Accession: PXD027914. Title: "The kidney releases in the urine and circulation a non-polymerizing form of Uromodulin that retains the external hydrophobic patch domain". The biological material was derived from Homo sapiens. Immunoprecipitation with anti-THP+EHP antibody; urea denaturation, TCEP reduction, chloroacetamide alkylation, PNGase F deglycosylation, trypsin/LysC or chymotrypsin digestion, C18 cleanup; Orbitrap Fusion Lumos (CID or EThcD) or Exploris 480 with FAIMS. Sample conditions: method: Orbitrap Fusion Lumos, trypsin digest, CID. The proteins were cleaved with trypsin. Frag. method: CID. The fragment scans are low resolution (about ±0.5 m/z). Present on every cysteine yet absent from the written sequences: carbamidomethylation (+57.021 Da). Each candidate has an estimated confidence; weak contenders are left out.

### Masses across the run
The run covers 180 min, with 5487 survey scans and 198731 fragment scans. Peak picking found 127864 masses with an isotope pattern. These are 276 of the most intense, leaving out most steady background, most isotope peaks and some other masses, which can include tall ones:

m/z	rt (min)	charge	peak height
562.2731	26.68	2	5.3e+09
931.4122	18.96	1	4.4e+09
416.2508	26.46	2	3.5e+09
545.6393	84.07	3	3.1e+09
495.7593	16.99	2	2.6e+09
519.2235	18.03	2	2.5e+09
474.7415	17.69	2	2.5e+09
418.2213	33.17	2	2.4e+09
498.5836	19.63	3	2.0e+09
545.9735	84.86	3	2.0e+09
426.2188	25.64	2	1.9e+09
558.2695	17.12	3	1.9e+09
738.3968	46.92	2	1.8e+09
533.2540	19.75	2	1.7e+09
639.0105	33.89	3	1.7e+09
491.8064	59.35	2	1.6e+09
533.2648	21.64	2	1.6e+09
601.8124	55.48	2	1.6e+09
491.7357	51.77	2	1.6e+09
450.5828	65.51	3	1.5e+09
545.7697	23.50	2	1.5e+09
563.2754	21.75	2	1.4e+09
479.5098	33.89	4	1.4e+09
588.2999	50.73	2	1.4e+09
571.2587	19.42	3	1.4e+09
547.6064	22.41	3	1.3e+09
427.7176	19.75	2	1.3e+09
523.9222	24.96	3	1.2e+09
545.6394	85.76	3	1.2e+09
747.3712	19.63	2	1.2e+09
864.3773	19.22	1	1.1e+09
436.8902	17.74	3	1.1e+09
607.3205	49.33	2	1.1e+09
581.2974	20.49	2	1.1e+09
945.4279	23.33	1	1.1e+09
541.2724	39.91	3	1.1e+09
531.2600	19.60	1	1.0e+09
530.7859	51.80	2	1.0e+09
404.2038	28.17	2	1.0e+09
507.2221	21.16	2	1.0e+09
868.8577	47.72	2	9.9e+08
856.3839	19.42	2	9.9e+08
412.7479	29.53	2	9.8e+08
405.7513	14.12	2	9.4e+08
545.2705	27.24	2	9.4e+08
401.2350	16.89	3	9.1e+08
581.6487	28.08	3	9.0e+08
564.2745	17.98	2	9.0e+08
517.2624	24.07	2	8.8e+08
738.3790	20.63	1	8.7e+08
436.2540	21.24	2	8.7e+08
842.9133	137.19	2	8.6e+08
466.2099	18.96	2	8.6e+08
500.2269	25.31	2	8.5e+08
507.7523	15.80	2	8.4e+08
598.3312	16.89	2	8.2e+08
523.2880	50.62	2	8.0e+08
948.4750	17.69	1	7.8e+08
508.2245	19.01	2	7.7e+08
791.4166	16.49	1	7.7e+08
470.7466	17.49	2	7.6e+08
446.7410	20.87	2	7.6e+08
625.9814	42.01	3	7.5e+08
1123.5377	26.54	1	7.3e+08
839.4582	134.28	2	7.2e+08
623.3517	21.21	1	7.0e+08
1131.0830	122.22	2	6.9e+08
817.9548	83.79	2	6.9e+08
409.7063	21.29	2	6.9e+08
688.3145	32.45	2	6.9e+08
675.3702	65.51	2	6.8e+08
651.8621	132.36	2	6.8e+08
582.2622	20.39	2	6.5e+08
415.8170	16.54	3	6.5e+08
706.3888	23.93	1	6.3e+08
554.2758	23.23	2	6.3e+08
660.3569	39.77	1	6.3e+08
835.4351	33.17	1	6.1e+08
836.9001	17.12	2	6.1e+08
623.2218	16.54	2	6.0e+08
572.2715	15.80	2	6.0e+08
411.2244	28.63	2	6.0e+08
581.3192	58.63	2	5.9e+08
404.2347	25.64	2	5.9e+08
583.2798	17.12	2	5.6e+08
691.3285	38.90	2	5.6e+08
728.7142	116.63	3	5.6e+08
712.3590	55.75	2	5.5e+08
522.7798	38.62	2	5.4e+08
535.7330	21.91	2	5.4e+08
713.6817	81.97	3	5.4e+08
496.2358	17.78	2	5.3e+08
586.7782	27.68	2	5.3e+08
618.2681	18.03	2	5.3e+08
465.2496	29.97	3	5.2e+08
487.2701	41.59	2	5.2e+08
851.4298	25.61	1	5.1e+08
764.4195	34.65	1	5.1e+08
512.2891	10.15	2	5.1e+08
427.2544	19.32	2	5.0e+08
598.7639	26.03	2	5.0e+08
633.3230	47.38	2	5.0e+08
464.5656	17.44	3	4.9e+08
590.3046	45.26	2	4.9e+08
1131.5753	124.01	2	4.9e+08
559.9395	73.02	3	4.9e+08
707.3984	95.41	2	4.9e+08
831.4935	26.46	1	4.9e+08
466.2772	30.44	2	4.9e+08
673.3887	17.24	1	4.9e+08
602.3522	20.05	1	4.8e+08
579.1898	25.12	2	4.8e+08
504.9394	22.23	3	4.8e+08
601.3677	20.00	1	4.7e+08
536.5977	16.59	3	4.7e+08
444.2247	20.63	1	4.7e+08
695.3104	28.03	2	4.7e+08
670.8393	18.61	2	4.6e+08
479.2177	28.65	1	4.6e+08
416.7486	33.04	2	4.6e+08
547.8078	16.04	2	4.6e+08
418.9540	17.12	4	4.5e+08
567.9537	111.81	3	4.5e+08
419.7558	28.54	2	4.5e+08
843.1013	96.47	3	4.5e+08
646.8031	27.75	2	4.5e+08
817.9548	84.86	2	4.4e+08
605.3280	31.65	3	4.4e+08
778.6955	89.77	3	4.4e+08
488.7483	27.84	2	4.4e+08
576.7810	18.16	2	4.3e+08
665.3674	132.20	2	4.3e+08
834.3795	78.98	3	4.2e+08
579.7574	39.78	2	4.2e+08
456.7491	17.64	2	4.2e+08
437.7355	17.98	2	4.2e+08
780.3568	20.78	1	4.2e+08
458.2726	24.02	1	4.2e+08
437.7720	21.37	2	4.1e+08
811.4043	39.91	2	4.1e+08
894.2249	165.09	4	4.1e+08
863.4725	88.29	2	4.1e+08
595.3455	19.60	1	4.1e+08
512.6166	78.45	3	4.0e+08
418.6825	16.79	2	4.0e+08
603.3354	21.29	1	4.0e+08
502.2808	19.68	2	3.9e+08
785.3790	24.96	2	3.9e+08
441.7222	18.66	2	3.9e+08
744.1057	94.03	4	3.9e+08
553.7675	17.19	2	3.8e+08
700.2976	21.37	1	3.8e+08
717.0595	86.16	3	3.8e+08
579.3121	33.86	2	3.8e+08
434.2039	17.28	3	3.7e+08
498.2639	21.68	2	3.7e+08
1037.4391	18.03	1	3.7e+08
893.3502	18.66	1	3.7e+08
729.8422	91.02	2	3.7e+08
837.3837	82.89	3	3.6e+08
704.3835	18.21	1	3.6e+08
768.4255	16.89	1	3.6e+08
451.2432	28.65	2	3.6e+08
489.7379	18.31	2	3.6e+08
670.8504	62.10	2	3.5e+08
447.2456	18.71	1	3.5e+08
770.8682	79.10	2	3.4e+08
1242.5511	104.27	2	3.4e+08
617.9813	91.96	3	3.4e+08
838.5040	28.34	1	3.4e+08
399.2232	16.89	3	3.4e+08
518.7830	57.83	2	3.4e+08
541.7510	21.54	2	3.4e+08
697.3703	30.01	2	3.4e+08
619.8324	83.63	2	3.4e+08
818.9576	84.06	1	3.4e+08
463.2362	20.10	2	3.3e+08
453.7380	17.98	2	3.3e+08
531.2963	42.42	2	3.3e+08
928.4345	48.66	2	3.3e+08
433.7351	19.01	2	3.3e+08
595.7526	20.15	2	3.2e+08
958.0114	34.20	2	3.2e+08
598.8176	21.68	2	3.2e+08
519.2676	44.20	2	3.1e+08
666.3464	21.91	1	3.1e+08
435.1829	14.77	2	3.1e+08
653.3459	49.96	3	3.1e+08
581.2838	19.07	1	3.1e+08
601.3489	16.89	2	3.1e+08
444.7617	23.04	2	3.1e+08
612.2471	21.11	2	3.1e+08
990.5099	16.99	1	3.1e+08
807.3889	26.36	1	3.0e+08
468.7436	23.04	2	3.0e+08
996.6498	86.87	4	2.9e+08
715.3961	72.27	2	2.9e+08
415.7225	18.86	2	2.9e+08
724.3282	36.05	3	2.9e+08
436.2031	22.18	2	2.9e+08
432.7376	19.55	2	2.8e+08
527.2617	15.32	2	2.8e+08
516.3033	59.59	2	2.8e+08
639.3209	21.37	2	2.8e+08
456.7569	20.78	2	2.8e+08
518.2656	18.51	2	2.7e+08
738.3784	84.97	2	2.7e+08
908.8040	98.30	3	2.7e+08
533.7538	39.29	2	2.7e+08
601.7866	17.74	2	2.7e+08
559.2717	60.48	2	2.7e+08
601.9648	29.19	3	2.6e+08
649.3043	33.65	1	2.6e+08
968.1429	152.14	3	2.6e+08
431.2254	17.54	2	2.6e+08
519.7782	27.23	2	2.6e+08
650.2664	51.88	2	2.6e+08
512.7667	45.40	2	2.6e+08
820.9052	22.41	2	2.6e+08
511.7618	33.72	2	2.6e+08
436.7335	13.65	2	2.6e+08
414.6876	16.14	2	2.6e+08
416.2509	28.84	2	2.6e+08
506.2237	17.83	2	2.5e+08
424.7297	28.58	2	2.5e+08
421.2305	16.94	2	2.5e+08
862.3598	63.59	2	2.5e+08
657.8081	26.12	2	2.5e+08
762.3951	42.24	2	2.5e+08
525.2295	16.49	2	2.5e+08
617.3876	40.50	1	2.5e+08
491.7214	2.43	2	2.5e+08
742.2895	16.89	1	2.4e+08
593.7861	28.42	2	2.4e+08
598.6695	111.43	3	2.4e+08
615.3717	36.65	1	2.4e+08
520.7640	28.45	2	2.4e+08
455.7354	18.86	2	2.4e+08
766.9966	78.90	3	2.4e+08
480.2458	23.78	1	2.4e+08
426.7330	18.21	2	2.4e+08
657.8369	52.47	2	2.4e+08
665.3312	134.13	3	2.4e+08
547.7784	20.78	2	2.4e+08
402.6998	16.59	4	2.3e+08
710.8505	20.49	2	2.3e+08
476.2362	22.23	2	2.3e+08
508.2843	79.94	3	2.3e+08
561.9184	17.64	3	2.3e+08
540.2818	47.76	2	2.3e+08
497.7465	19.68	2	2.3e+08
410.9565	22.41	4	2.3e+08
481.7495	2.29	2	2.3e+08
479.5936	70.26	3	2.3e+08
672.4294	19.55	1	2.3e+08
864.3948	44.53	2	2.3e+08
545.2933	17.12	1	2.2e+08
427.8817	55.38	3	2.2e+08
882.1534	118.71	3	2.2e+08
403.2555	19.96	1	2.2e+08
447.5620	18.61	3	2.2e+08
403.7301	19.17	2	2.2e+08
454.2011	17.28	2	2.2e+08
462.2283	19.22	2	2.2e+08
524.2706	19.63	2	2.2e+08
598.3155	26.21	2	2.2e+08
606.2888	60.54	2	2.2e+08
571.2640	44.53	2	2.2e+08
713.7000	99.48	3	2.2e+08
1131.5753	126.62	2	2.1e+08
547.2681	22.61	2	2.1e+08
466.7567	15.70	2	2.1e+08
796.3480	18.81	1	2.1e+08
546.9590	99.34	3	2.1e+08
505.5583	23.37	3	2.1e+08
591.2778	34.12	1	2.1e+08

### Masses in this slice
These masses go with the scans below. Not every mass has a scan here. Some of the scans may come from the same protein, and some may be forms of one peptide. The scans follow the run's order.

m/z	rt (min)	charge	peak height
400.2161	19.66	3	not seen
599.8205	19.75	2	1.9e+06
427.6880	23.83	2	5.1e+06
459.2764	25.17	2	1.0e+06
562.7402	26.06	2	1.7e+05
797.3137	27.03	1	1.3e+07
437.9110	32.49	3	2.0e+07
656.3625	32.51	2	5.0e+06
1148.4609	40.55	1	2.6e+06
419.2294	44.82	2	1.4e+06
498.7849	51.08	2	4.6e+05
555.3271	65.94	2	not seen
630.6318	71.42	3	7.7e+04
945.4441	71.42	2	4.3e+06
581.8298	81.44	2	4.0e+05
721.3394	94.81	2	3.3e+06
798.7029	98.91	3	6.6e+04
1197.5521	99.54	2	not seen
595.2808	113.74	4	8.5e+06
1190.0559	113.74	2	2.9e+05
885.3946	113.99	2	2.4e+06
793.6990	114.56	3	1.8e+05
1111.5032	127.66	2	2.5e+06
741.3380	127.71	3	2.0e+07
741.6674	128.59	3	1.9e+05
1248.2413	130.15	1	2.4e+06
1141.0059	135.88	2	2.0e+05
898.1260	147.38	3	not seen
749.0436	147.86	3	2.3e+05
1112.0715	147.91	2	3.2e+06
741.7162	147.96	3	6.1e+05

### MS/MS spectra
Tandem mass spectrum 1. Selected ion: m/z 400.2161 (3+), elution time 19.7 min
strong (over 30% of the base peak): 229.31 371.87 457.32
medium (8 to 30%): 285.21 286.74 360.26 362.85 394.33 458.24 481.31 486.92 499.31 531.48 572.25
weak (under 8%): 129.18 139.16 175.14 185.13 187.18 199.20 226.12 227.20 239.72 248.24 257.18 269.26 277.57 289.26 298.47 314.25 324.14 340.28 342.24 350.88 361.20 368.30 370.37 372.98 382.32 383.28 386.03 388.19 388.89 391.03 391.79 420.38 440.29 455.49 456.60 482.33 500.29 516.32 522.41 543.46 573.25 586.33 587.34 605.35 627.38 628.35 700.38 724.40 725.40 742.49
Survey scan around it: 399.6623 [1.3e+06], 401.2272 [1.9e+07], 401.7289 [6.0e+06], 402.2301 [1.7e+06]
Putative peptide: HFTIKDPANR (99%)
Fragment ions:
b6 2+ 371.87
y4 457.32
y4 2+ 229.31
b6-H2O 2+ 362.85
y4 isotope 458.24
y9 2+ 531.48
y5 572.25
y5 2+ 286.74
y3 360.26
b2 285.21
b4 499.31
b4-H2O 481.31
prec-H2O 3+ 394.33
b5 627.38
b6-H2O 724.40
y6 2+ 350.88
y5 isotope 573.25
b6 742.49
y2 289.26
a2 257.18
b4 isotope 500.29
b4-H2O isotope 482.33
b5 2+ 314.25
y3 isotope 361.20
b5 isotope 628.35
y1 175.14
b7 2+ 420.38
y4-NH3 440.29
y6 700.38

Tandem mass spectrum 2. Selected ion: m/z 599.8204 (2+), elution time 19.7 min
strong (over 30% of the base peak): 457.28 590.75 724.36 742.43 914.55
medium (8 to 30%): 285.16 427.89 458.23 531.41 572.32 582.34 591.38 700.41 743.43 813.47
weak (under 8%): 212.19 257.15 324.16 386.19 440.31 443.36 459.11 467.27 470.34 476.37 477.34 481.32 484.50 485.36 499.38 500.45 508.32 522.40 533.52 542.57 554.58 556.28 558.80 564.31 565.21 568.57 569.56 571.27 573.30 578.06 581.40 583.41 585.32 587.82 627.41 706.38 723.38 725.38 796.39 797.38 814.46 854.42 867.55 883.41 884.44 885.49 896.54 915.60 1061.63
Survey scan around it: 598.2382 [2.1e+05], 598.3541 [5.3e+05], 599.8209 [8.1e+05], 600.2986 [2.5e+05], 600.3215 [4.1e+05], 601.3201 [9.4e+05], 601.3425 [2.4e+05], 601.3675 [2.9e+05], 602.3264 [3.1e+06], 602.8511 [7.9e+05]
The same neutral mass as scan 1, at another charge and at about the same time. Shared peaks include scan 1's b2, b4, b5, b6, y4, y5, y6 and y9 2+.
Putative peptide: HFTIKDPANR (99%)
Fragment ions:
y4 457.28
prec-H2O 2+ 590.75
b6 742.43
b6-H2O 724.36
y8 914.55
b2 285.16
y9 2+ 531.41
y4 isotope 458.23
y6 700.41
b6 isotope 743.43
y5 572.32
y7 813.47
b4 499.38
y8 isotope 915.60
b4-H2O 481.32
a2 257.15
y5 isotope 573.30
y8-H2O 896.54
b5 627.41
y9 1061.63
y4-NH3 440.31
b3 386.19
b4 isotope 500.45
y7 isotope 814.46

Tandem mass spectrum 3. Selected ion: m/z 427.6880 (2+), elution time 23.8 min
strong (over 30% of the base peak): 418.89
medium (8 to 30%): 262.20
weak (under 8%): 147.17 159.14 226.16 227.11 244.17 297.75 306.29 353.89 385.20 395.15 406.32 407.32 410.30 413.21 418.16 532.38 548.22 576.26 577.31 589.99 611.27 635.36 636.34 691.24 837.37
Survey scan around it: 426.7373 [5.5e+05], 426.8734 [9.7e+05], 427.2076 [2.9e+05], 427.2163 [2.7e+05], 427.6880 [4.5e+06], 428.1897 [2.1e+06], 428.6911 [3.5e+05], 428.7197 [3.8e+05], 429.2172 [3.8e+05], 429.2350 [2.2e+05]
Putative peptide: unidentified

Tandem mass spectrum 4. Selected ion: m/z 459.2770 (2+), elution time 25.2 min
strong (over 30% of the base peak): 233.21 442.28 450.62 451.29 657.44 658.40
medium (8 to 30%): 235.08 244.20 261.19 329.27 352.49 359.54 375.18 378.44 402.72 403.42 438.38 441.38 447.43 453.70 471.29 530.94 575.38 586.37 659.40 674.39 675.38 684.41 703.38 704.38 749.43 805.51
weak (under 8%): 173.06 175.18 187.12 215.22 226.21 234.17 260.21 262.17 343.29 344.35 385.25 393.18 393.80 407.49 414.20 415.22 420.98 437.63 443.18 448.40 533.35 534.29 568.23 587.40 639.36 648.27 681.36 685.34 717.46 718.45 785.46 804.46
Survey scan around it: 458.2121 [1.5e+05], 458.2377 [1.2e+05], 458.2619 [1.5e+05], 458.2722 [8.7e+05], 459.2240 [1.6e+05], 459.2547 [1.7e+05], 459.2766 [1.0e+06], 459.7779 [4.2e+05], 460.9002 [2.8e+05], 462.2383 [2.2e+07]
Putative peptide: LFADKVPK (99%)
Fragment ions:
y6 657.44
prec-H2O 2+ 450.62
y6 isotope 658.40
a2 233.21
b2 261.19
y7 2+ 402.72
b6 674.39
y2 244.20
y5 586.37
b6 isotope 675.38
b5 575.38
y4 471.29
y7 804.46
y3 343.29
y2-H2O 226.21
y6-H2O 639.36

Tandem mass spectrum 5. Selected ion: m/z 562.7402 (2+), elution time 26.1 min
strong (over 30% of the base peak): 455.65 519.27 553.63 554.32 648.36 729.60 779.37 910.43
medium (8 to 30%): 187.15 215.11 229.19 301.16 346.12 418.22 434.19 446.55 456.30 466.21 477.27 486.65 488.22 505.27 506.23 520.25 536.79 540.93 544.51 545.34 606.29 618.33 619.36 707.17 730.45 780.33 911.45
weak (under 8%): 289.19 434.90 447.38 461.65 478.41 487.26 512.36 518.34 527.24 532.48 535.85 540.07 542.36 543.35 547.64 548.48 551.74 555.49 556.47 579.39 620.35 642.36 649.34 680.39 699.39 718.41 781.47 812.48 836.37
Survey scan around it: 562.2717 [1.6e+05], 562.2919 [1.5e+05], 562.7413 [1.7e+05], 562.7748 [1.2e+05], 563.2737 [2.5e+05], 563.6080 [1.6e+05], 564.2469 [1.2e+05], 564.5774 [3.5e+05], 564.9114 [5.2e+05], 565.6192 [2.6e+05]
Putative peptide: DVMMETENR (99%)
Fragment ions:
prec-H2O 2+ 553.63
y7 2+ 455.65
y7 910.43
y6 779.37
y5 648.36
y4 519.27
b3 346.12
b4 477.27
b5 606.29
b2 215.11
y7 isotope 911.45
a2 187.15
y8 2+ 505.27
b6 707.17
y3 418.22
y6 isotope 780.33
y4 isotope 520.25
y5 isotope 649.34
y2 289.19
b7 836.37
b4 isotope 478.41

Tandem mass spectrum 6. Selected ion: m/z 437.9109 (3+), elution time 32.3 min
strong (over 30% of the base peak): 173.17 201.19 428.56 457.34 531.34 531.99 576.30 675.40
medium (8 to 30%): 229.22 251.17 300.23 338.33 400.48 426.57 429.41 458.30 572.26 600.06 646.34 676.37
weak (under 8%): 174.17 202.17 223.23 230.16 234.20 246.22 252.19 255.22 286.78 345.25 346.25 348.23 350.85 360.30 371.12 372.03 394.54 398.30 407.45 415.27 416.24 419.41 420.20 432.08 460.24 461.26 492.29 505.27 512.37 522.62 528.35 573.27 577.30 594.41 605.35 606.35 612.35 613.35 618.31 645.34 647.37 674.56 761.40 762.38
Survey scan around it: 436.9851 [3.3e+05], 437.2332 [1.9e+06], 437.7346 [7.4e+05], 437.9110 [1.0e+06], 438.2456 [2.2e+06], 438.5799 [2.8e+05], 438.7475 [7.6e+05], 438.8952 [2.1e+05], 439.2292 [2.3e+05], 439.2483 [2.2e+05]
Relative to scan 1, the neutral mass is about 113.08 Da heavier. Recurring here: that scan's y3, y4, y4 2+, y5, y5 2+, y6 2+ and y9 2+. Shifted by that mass, divided by the ion's charge: that scan's b4 to 612.35 (b5 here), b6 2+ to 428.56 (b7 2+ here).
Putative peptide: LHFTIKDPANR (99%)
Fragment ions:
b7 2+ 428.56
y9 2+ 531.34
y4 457.34
y10 3+ 400.48
b2 251.17
y4 2+ 229.22
y4 isotope 458.30
y5 572.26
y10 2+ 600.06
y5 2+ 286.78
b5 612.35
y3 360.30
y5 isotope 573.27
y6 2+ 350.85
a2 223.23
b5 isotope 613.35

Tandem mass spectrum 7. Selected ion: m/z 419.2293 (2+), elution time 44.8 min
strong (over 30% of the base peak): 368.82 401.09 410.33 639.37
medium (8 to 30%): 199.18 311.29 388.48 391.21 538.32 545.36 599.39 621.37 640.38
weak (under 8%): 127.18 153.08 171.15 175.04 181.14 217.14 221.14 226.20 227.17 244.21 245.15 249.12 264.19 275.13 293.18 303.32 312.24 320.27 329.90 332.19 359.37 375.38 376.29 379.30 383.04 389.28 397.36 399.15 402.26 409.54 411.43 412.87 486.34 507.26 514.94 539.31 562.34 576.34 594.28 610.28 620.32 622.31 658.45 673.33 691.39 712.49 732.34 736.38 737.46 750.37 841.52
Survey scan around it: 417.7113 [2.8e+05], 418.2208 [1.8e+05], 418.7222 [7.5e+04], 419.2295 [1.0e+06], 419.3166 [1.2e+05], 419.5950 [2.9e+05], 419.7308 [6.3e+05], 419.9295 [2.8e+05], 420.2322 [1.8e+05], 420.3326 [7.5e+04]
Putative peptide: TPTFFPK (99%)
Fragment ions:
prec-H2O 2+ 410.33
y6 2+ 368.82
y5 639.37
b2 199.18
y5-H2O 621.37
y5 isotope 640.38
y4 538.32
y3 391.21
y5-H2O 2+ 311.29
a2 171.15
y6 736.38
y5 2+ 320.27
y2 244.21
b5 594.28
b5-H2O 576.34
b6 691.39
y6 isotope 737.46
b2-H2O 181.14
y4 isotope 539.31
b6-H2O 673.33

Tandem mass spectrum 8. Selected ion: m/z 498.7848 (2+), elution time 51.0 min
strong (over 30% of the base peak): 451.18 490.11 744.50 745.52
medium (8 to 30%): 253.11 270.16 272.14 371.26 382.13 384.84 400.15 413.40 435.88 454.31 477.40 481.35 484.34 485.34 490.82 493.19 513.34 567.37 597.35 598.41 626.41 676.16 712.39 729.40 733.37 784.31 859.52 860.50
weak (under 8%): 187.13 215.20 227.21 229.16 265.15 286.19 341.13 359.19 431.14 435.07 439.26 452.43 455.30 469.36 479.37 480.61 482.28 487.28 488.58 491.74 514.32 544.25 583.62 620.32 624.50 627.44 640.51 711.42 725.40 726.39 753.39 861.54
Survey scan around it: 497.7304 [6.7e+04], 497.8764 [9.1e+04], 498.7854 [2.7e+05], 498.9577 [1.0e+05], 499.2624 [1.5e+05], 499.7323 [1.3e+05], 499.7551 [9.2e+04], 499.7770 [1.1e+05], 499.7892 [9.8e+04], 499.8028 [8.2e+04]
Putative peptide: HDFLLVPR (99%)
Fragment ions:
prec-H2O 2+ 490.11
y6 744.50
b2 253.11
y4 484.34
y7 859.52
y5 597.35
y3 371.26
b4 513.34
b5 626.41
b3 400.15
y2 272.14
b3-H2O 382.13
b6 725.40
b4 isotope 514.32

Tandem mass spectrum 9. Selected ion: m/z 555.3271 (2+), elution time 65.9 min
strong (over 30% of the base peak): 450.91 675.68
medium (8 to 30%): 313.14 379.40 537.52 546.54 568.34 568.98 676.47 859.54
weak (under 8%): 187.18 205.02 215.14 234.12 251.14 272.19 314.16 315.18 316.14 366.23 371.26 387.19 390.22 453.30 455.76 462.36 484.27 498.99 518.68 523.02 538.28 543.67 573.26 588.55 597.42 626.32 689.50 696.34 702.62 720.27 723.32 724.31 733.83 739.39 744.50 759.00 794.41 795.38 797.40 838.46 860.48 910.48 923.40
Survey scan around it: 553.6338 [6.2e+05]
Relative to scan 8, this peptide measures about 113.08 Da heavier. Shared peaks include scan 8's y4, y6 and y7.
Putative peptide: LHDFLLVPR (90%)
Fragment ions:
prec-H2O 2+ 546.54
y7 859.54
y8 2+ 498.99
b2 251.14
y7 isotope 860.48
y6 744.50
y4 484.27

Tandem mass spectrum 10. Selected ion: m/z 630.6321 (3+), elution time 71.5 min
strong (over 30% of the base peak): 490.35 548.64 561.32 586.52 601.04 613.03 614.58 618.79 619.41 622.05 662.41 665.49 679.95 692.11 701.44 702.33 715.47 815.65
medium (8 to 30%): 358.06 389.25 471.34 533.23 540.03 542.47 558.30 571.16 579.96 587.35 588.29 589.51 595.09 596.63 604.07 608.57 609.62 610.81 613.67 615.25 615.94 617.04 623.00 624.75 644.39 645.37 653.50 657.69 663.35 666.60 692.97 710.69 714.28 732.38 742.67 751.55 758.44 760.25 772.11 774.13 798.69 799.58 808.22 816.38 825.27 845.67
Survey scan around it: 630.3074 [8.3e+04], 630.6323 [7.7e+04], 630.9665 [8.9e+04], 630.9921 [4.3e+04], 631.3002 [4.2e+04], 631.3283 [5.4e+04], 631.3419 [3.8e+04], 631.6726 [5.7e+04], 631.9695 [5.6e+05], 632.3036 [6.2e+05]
Putative peptide: LEN[Deamidated]LSSSEM[Oxidation]GYTATLTR (95%)
Fragment ions:
y6 662.41
y4 490.35
y5 561.32
b12 2+ 665.49
b14 2+ 751.55
b4 471.34
b5 558.30
y13 2+ 710.69
y6 isotope 663.35
y3 389.25
b7 732.38
b10 2+ 533.23
b3 358.06
y10 2+ 579.96
y7 825.27

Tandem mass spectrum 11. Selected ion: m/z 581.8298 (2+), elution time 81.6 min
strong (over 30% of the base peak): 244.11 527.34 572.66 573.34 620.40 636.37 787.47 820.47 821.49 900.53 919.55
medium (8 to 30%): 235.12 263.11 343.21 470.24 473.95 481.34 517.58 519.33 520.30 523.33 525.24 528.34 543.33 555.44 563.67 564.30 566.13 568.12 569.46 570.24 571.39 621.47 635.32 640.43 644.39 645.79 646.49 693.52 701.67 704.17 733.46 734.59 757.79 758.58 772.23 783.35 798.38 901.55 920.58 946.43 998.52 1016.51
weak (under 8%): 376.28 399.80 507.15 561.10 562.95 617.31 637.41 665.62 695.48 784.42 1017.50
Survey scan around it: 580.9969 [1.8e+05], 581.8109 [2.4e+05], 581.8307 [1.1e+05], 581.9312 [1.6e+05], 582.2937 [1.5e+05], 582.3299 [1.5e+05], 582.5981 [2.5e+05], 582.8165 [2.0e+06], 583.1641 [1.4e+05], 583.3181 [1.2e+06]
Putative peptide: VYIFLGPEPK (99%)
Fragment ions:
b8 919.55
y8 900.53
y5 527.34
y2 244.11
prec-H2O 2+ 572.66
y7 787.47
b5 636.37
b8 isotope 920.58
b9 1016.51
y8 isotope 901.55
b2 263.11
y4 470.24
y6 640.43
b6 693.52
a2 235.12
b4 523.33
y5 isotope 528.34
b9-H2O 998.52
b3 376.28
b9 isotope 1017.50
b5 isotope 637.41

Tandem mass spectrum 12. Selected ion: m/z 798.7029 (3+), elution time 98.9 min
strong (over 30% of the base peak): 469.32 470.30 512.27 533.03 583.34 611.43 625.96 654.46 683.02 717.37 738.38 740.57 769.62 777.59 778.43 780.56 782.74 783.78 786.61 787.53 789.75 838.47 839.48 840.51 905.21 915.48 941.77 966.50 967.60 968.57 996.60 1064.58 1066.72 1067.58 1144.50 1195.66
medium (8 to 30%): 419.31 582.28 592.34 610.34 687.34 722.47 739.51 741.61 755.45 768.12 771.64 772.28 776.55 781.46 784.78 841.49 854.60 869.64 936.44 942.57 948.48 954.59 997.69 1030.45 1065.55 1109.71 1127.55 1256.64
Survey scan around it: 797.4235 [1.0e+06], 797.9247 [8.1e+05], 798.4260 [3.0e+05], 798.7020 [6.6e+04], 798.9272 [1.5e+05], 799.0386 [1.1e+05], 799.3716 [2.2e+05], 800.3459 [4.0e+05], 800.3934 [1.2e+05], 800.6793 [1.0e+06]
Putative peptide: RAHFPLDVQWNDLDYM[Oxidation]DSR (99%)
Fragment ions:
b12 2+ 740.57
b4 512.27
b10 2+ 625.96
y9 1144.50
b9 2+ 533.03
y7 915.48
y15 2+ 941.77
b11 2+ 683.02
b9 1064.58
b14 2+ 854.60
b7 2+ 419.31
b8 936.44
y8 1030.45
b5-NH3 592.34
y5 687.34
b9 isotope 1065.55
b6 722.47

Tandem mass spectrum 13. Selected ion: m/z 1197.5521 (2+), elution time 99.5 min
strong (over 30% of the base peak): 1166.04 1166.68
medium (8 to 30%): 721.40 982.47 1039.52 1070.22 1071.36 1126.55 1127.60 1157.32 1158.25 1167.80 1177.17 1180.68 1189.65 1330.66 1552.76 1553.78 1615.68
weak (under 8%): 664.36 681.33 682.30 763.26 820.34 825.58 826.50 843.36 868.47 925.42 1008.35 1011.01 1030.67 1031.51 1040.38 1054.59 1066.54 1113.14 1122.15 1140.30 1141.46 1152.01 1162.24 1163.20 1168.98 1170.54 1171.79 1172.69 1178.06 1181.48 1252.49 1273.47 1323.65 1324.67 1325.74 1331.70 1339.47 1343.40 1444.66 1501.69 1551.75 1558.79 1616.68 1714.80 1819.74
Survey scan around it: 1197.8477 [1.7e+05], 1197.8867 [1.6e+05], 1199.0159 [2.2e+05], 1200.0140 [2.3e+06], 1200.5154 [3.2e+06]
Putative peptide: AHFPLDVQWNDLDYM[Oxidation]DSRR (90%)
Fragment ions:
a10 1180.68
y8 1071.36
y6 843.36
b6 681.33
b11 1323.65
b14 1714.80
b13 1551.75
a9 1066.54
y18 2+ 1162.24
y8-NH3 1054.59

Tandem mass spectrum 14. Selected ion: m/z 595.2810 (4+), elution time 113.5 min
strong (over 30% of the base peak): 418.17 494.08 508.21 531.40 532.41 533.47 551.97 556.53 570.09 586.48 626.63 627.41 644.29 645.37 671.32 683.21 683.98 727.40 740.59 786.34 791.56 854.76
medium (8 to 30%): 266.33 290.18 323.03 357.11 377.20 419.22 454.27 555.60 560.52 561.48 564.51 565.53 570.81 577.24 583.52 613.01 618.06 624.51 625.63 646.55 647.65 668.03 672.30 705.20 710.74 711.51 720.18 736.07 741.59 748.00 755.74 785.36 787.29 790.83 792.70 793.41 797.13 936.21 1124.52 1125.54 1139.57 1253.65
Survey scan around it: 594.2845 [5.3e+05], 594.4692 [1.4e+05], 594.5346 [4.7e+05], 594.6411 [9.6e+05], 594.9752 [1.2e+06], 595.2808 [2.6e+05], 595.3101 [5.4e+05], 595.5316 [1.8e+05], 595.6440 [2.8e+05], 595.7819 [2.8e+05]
Relative to scan 12, this peptide measures about 15.99 Da lighter. The peaks in common include that scan's b11 2+, b12 2+ and b14 2+. Shifted by that mass: that scan's y5 to 671.32.
Putative peptide: RAHFPLDVQWNDLDYMDSR (99%)
Fragment ions:
b12 2+ 740.59
b14 2+ 854.76
y6 786.34
b14 3+ 570.09
b12 3+ 494.08
b11 2+ 683.21
y5 671.32
y4 508.21
y3 377.20
y6 isotope 787.29
b15 2+ 936.21
b13 2+ 797.13
b15 3+ 624.51
y5 isotope 672.30

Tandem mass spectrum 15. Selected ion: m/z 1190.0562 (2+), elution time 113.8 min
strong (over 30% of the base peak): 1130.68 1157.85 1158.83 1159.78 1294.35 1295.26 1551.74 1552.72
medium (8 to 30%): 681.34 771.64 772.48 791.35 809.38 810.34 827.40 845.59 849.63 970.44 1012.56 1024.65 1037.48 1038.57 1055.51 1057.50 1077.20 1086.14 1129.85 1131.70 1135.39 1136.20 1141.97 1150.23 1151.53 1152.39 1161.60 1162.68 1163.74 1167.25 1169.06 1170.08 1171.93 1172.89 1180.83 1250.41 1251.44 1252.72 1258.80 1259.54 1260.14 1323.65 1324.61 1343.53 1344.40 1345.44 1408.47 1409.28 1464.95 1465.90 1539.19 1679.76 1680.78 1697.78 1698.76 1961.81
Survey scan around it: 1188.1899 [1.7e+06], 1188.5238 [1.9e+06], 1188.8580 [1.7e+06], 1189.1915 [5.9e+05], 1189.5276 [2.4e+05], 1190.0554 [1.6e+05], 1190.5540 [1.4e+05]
Putative peptide: AHFPLDVQWNDLDYMDSRR at M+1 (85%)
Fragment ions:
b13 isotope 1552.72
b13 1551.74
y6 827.40
b11 1323.65
y8 1055.51
y6-H2O 809.38
b11 isotope 1324.61
y13 isotope 1698.76
b17 2+ 1024.65
y13 1697.78
prec-H2O 2+ 1180.83
b6 681.34
y13-NH3 1680.78
y8-H2O 1037.48
y6-H2O isotope 810.34
y13-H2O 1679.76
y8-H2O isotope 1038.57

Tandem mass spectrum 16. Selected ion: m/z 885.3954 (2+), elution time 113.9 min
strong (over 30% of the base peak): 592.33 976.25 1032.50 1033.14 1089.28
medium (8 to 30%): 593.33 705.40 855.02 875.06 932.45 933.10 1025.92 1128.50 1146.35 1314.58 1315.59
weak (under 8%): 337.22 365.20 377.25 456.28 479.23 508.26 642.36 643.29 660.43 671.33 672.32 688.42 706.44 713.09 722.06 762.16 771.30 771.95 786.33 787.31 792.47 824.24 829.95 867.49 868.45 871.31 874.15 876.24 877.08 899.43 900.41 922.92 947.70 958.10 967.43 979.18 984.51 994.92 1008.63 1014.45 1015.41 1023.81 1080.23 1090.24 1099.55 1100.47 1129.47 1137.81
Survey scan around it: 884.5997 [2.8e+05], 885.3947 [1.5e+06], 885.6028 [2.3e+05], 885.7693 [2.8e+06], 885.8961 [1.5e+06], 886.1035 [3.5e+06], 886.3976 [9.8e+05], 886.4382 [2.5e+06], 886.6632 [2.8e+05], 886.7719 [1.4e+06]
Against scan 14, the neutral mass is about 608.32 Da lighter. Recurring here: that scan's y3, y4, y5 and y6.
Putative peptide: LDVQWNDLDYMDSR (90%)
Fragment ions:
y9 1128.50
y10 1314.58
y10 isotope 1315.59
y9 isotope 1129.47
y6 786.33
y5 671.33
y8 1014.45
y6 isotope 787.31
y7 899.43
y4 508.26
b5 642.36
y8 isotope 1015.41
b7 871.31
b9 1099.55
b4 456.28
y5 isotope 672.32
b9 isotope 1100.47
y3 377.25
y7 isotope 900.41
b8 984.51

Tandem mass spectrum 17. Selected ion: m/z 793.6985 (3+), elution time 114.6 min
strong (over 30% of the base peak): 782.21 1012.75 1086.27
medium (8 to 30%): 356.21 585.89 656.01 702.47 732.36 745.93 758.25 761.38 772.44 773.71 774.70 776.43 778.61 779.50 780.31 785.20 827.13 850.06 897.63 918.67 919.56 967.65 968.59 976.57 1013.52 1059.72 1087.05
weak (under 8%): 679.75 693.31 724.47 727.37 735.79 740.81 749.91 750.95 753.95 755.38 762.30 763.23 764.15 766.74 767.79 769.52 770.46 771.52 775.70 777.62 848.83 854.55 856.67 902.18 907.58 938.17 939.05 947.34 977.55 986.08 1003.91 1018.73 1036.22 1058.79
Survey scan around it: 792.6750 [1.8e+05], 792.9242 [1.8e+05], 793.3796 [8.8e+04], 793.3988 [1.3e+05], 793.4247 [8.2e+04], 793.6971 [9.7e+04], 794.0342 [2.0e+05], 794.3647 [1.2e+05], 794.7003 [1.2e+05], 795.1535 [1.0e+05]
Putative peptide: AHFPLDVQ[Deamidated]WNDLDYMDSRR (45%) or AHFPLDVQWN[Deamidated]DLDYMDSRR (20%)
Fragment ions, taking the likeliest candidate:
y16 2+ 1012.75
y17 2+ 1086.27
b3 356.21
y9 2+ 585.89
y14 2+ 907.58

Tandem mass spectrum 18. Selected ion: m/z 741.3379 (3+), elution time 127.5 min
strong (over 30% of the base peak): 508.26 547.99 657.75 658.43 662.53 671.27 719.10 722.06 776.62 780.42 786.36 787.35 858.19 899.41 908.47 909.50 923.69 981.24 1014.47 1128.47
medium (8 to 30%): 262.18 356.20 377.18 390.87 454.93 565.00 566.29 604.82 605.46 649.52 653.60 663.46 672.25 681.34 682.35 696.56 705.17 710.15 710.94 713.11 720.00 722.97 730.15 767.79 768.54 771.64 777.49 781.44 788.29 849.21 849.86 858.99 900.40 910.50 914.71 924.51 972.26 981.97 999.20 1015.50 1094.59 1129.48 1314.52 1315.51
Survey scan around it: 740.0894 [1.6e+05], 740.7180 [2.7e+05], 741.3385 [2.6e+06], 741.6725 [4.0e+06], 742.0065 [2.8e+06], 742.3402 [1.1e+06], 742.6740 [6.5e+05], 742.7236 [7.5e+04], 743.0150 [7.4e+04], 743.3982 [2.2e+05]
Against scan 14, the neutral mass is about 156.10 Da lighter. Recurring here: that scan's y3, y4, y5 and y6. Shifted by that mass, divided by the ion's charge: that scan's b11 2+ to 604.82 (b10 2+ here), b12 2+ to 662.53 (b11 2+ here), b13 2+ to 719.10 (b12 2+ here), b14 2+ to 776.62 (b13 2+ here), b15 2+ to 858.19 (b14 2+ here).
Putative peptide: AHFPLDVQWNDLDYMDSR (99%)
Fragment ions:
y6 786.36
b12 2+ 719.10
b8 908.47
b11 2+ 662.53
b13 2+ 776.62
y5 671.27
b9 2+ 547.99
b14 2+ 858.19
b16 2+ 981.24
b7 780.42
y8 1014.47
y11 2+ 722.06
y7 899.41
y9 1128.47
b8 isotope 909.50
y10 2+ 657.75
y4 508.26
b15 2+ 923.69
y6 isotope 787.35
y8 isotope 1015.50
b6 681.34
y9 isotope 1129.48
b7 isotope 781.44
y2 262.18
y3 377.18
y10 1314.52
y5 isotope 672.25
b10 2+ 604.82
y7 isotope 900.40
b8 2+ 454.93
y10 isotope 1315.51
b9 1094.59
b5 566.29
b7 2+ 390.87
y9 2+ 565.00
b6 isotope 682.35
y12 2+ 771.64
b3 356.20

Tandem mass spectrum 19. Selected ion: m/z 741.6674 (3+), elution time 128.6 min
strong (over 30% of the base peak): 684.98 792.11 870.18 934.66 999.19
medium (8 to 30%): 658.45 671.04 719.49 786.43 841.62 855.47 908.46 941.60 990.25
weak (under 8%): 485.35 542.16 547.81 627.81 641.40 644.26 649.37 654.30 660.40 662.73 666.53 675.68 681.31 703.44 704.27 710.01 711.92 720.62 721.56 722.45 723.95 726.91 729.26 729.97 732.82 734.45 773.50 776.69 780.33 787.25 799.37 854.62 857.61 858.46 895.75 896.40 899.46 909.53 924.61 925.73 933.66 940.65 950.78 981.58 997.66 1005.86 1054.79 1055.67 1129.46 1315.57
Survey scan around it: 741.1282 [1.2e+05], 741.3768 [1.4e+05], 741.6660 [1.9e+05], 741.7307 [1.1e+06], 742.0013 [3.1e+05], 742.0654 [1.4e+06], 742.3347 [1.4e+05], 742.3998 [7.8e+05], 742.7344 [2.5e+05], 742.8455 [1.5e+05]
Relative to scan 18, this peptide measures about 0.99 Da heavier. The peaks in common include that scan's b8, b9 2+, b12 2+, b16 2+, y5, y6, y7 and y11 2+.
Putative peptide: AHFPLDVQWN[Deamidated]DLDYMDSR (95%)
Fragment ions:
y16-H2O 2+ 999.19
y15 2+ 934.66
y10 2+ 658.45
b8 908.46
y6 786.43
b12 2+ 719.49
y5 671.04
y9 1129.46
y11 2+ 722.45
b9 2+ 547.81
b7 780.33
b16 2+ 981.58
b6 681.31
b8 isotope 909.53
y6 isotope 787.25
y10 1315.57
y7 899.46

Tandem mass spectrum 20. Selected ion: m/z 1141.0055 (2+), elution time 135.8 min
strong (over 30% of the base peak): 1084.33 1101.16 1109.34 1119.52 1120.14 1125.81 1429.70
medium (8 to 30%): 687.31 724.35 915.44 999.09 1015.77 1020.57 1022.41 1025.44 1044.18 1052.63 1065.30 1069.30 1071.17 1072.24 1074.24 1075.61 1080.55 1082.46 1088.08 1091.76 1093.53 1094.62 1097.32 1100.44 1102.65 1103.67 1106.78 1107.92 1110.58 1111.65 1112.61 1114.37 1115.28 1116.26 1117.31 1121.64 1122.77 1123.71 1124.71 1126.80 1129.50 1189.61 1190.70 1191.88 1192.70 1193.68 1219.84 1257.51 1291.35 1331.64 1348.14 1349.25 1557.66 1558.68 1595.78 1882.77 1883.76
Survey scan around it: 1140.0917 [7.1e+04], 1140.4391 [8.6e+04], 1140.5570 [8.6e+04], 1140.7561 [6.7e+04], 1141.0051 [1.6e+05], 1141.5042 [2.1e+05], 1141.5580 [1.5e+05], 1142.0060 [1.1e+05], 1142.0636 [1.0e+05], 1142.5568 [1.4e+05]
Putative peptide: [Carbamyl]-AHFPLDVQWNDLDYM[Oxidation]DSR (35%)
Fragment ions:
b9-H2O 1119.52
y17 2+ 1084.33
y15 isotope 1883.76
y16 2+ 1015.77
y15 1882.77
y7 915.44
y12 isotope 1558.68
y5 687.31
y12 1557.66
b6 724.35

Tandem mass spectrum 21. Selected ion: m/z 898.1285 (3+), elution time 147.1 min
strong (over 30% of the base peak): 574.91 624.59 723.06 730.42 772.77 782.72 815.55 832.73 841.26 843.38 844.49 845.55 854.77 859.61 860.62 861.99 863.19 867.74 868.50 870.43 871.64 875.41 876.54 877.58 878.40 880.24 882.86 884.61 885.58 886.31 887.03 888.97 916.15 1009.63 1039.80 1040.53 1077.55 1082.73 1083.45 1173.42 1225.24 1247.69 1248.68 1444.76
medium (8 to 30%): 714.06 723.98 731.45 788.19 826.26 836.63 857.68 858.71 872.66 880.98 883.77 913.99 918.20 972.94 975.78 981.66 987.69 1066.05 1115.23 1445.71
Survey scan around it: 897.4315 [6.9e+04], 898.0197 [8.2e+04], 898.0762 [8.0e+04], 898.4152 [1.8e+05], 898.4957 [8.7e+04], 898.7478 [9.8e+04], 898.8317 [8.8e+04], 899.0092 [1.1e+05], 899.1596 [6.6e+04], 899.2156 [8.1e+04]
Putative peptide: ELHETLQSVPDVPVKEDTNSVVEK (45%)
Fragment ions:
y11 1247.69
b18 2+ 1009.63
b14 2+ 772.77
y11 isotope 1248.68

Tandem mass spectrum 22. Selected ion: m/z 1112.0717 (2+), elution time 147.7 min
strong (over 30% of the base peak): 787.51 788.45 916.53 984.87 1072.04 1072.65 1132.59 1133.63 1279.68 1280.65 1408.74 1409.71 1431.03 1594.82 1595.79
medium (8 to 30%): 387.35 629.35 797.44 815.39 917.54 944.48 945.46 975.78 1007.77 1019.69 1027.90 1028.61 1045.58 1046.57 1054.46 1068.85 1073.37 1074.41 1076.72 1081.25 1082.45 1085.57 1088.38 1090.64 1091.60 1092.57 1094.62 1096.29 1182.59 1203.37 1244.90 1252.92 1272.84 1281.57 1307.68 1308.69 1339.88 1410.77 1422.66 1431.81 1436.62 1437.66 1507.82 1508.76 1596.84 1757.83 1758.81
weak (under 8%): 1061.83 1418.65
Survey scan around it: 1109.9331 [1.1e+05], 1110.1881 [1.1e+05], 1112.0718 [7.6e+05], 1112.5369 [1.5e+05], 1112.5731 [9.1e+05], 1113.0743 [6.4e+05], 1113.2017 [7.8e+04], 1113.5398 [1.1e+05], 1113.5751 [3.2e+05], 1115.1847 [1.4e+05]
Putative peptide: APSPLYSVEFSEEPFGVIVR (99%)
Fragment ions:
y7 787.51
y17 2+ 984.87
y12 isotope 1409.71
y11 1279.68
y12 1408.74
y10 1132.59
y7 isotope 788.45
y11 isotope 1280.65
y14 isotope 1595.79
y10 isotope 1133.63
y14 1594.82
y8 916.53
y8 isotope 917.54
y9 1045.58
b13 isotope 1437.66
y13 isotope 1508.76
b13 1436.62
y13 1507.82
b10 1091.60
b9 944.48
y19 2+ 1076.72
b10 isotope 1092.57
b12 1307.68
y15 1757.83
b8 815.39
b6 629.35
b8-H2O 797.44
y3 387.35
b9 isotope 945.46
b12 isotope 1308.69
b13-H2O 1418.65

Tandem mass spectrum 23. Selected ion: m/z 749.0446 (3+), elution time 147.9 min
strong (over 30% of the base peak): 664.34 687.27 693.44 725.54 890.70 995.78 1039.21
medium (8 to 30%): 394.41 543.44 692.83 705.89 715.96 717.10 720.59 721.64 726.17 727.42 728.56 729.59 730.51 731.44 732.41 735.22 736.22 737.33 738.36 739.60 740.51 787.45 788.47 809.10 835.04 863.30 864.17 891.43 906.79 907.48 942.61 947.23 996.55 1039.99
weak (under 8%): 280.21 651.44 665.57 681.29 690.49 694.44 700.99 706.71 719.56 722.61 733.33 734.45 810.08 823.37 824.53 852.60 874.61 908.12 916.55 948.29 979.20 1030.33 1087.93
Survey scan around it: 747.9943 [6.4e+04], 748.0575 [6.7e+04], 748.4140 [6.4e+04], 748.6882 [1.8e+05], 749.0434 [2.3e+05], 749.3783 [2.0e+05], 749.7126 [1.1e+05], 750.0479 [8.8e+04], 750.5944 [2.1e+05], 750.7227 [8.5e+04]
Relative to scan 22, the neutral mass is about 21.98 Da heavier. The peaks in common include scan 22's y7 and y8. Moved by the same mass, divided by the ion's charge: scan 22's y17 2+ to 995.78.
Putative peptide: APSPLYSVEFSEEPFGVIVR with a sodium ion in place of a proton (+21.982 Da); the site is not settled (90%)
Fragment ions:
y17 2+ 995.78
y18 2+ 1039.21
y15 2+ 890.70
y7 787.45
y14 2+ 809.10
y7 isotope 788.47
y12 2+ 715.96
y16 2+ 947.23
y7 2+ 394.41
y5 543.44
y8 916.55
y6 690.49

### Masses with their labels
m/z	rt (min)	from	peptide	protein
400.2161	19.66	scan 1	HFTIKDPANR	GAA
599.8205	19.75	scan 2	HFTIKDPANR	GAA
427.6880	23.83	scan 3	unassigned	-
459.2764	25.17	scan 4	LFADKVPK	PPIA
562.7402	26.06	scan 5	DVMMETENR	GAA
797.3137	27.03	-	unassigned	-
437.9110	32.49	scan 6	LHFTIKDPANR	GAA
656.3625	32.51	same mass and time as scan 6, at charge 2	LHFTIKDPANR	GAA
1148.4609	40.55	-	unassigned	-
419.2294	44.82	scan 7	TPTFFPK	GAA
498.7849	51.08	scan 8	HDFLLVPR	GAA
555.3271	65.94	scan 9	LHDFLLVPR	GAA
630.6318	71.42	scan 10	LEN[Deamidated]LSSSEM[Oxidation]GYTATLTR	GAA
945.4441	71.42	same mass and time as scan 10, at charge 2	LEN[Deamidated]LSSSEM[Oxidation]GYTATLTR	GAA
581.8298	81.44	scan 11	VYIFLGPEPK	GAA
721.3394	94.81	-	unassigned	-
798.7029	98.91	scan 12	RAHFPLDVQWNDLDYM[Oxidation]DSR	GAA
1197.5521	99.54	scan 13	AHFPLDVQWNDLDYM[Oxidation]DSRR	GAA
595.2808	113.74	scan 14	RAHFPLDVQWNDLDYMDSR	GAA
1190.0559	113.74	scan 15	AHFPLDVQWNDLDYMDSRR at M+1	GAA
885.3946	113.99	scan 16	LDVQWNDLDYMDSR	GAA
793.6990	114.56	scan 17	AHFPLDVQ[Deamidated]WNDLDYMDSRR (only a guess)	GAA, if the peptide is right
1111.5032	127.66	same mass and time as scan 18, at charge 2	AHFPLDVQWNDLDYMDSR	GAA
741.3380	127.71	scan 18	AHFPLDVQWNDLDYMDSR	GAA
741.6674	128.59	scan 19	AHFPLDVQWN[Deamidated]DLDYMDSR	GAA
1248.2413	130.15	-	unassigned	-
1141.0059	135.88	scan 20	[Carbamyl]-AHFPLDVQWNDLDYM[Oxidation]DSR (only a guess)	GAA, if the peptide is right
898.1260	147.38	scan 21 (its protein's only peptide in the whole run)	ELHETLQSVPDVPVKEDTNSVVEK (only a guess)	EFCAB5, if the peptide is right (rests on one peptide)
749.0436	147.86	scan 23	APSPLYSVEFSEEPFGVIVR with a sodium ion in place of a proton (+21.982 Da); the site is not settled	GAA
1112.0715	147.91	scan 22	APSPLYSVEFSEEPFGVIVR	GAA
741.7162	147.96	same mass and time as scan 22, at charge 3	APSPLYSVEFSEEPFGVIVR	GAA

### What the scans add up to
- Scans 1, 2, 5, 6, 7, 8, 9, 10, 11, 12, 13, 14, 15, 16, 18, 19, 22 and 23: 13 peptides of Lysosomal alpha-glucosidase (GAA, P10253). These scans cover residues 32-40, 138-154, 156-162, 170-189, 204-223, 339-348 and 393-412 of its 952 residues. Scans 17 and 20 may belong here too.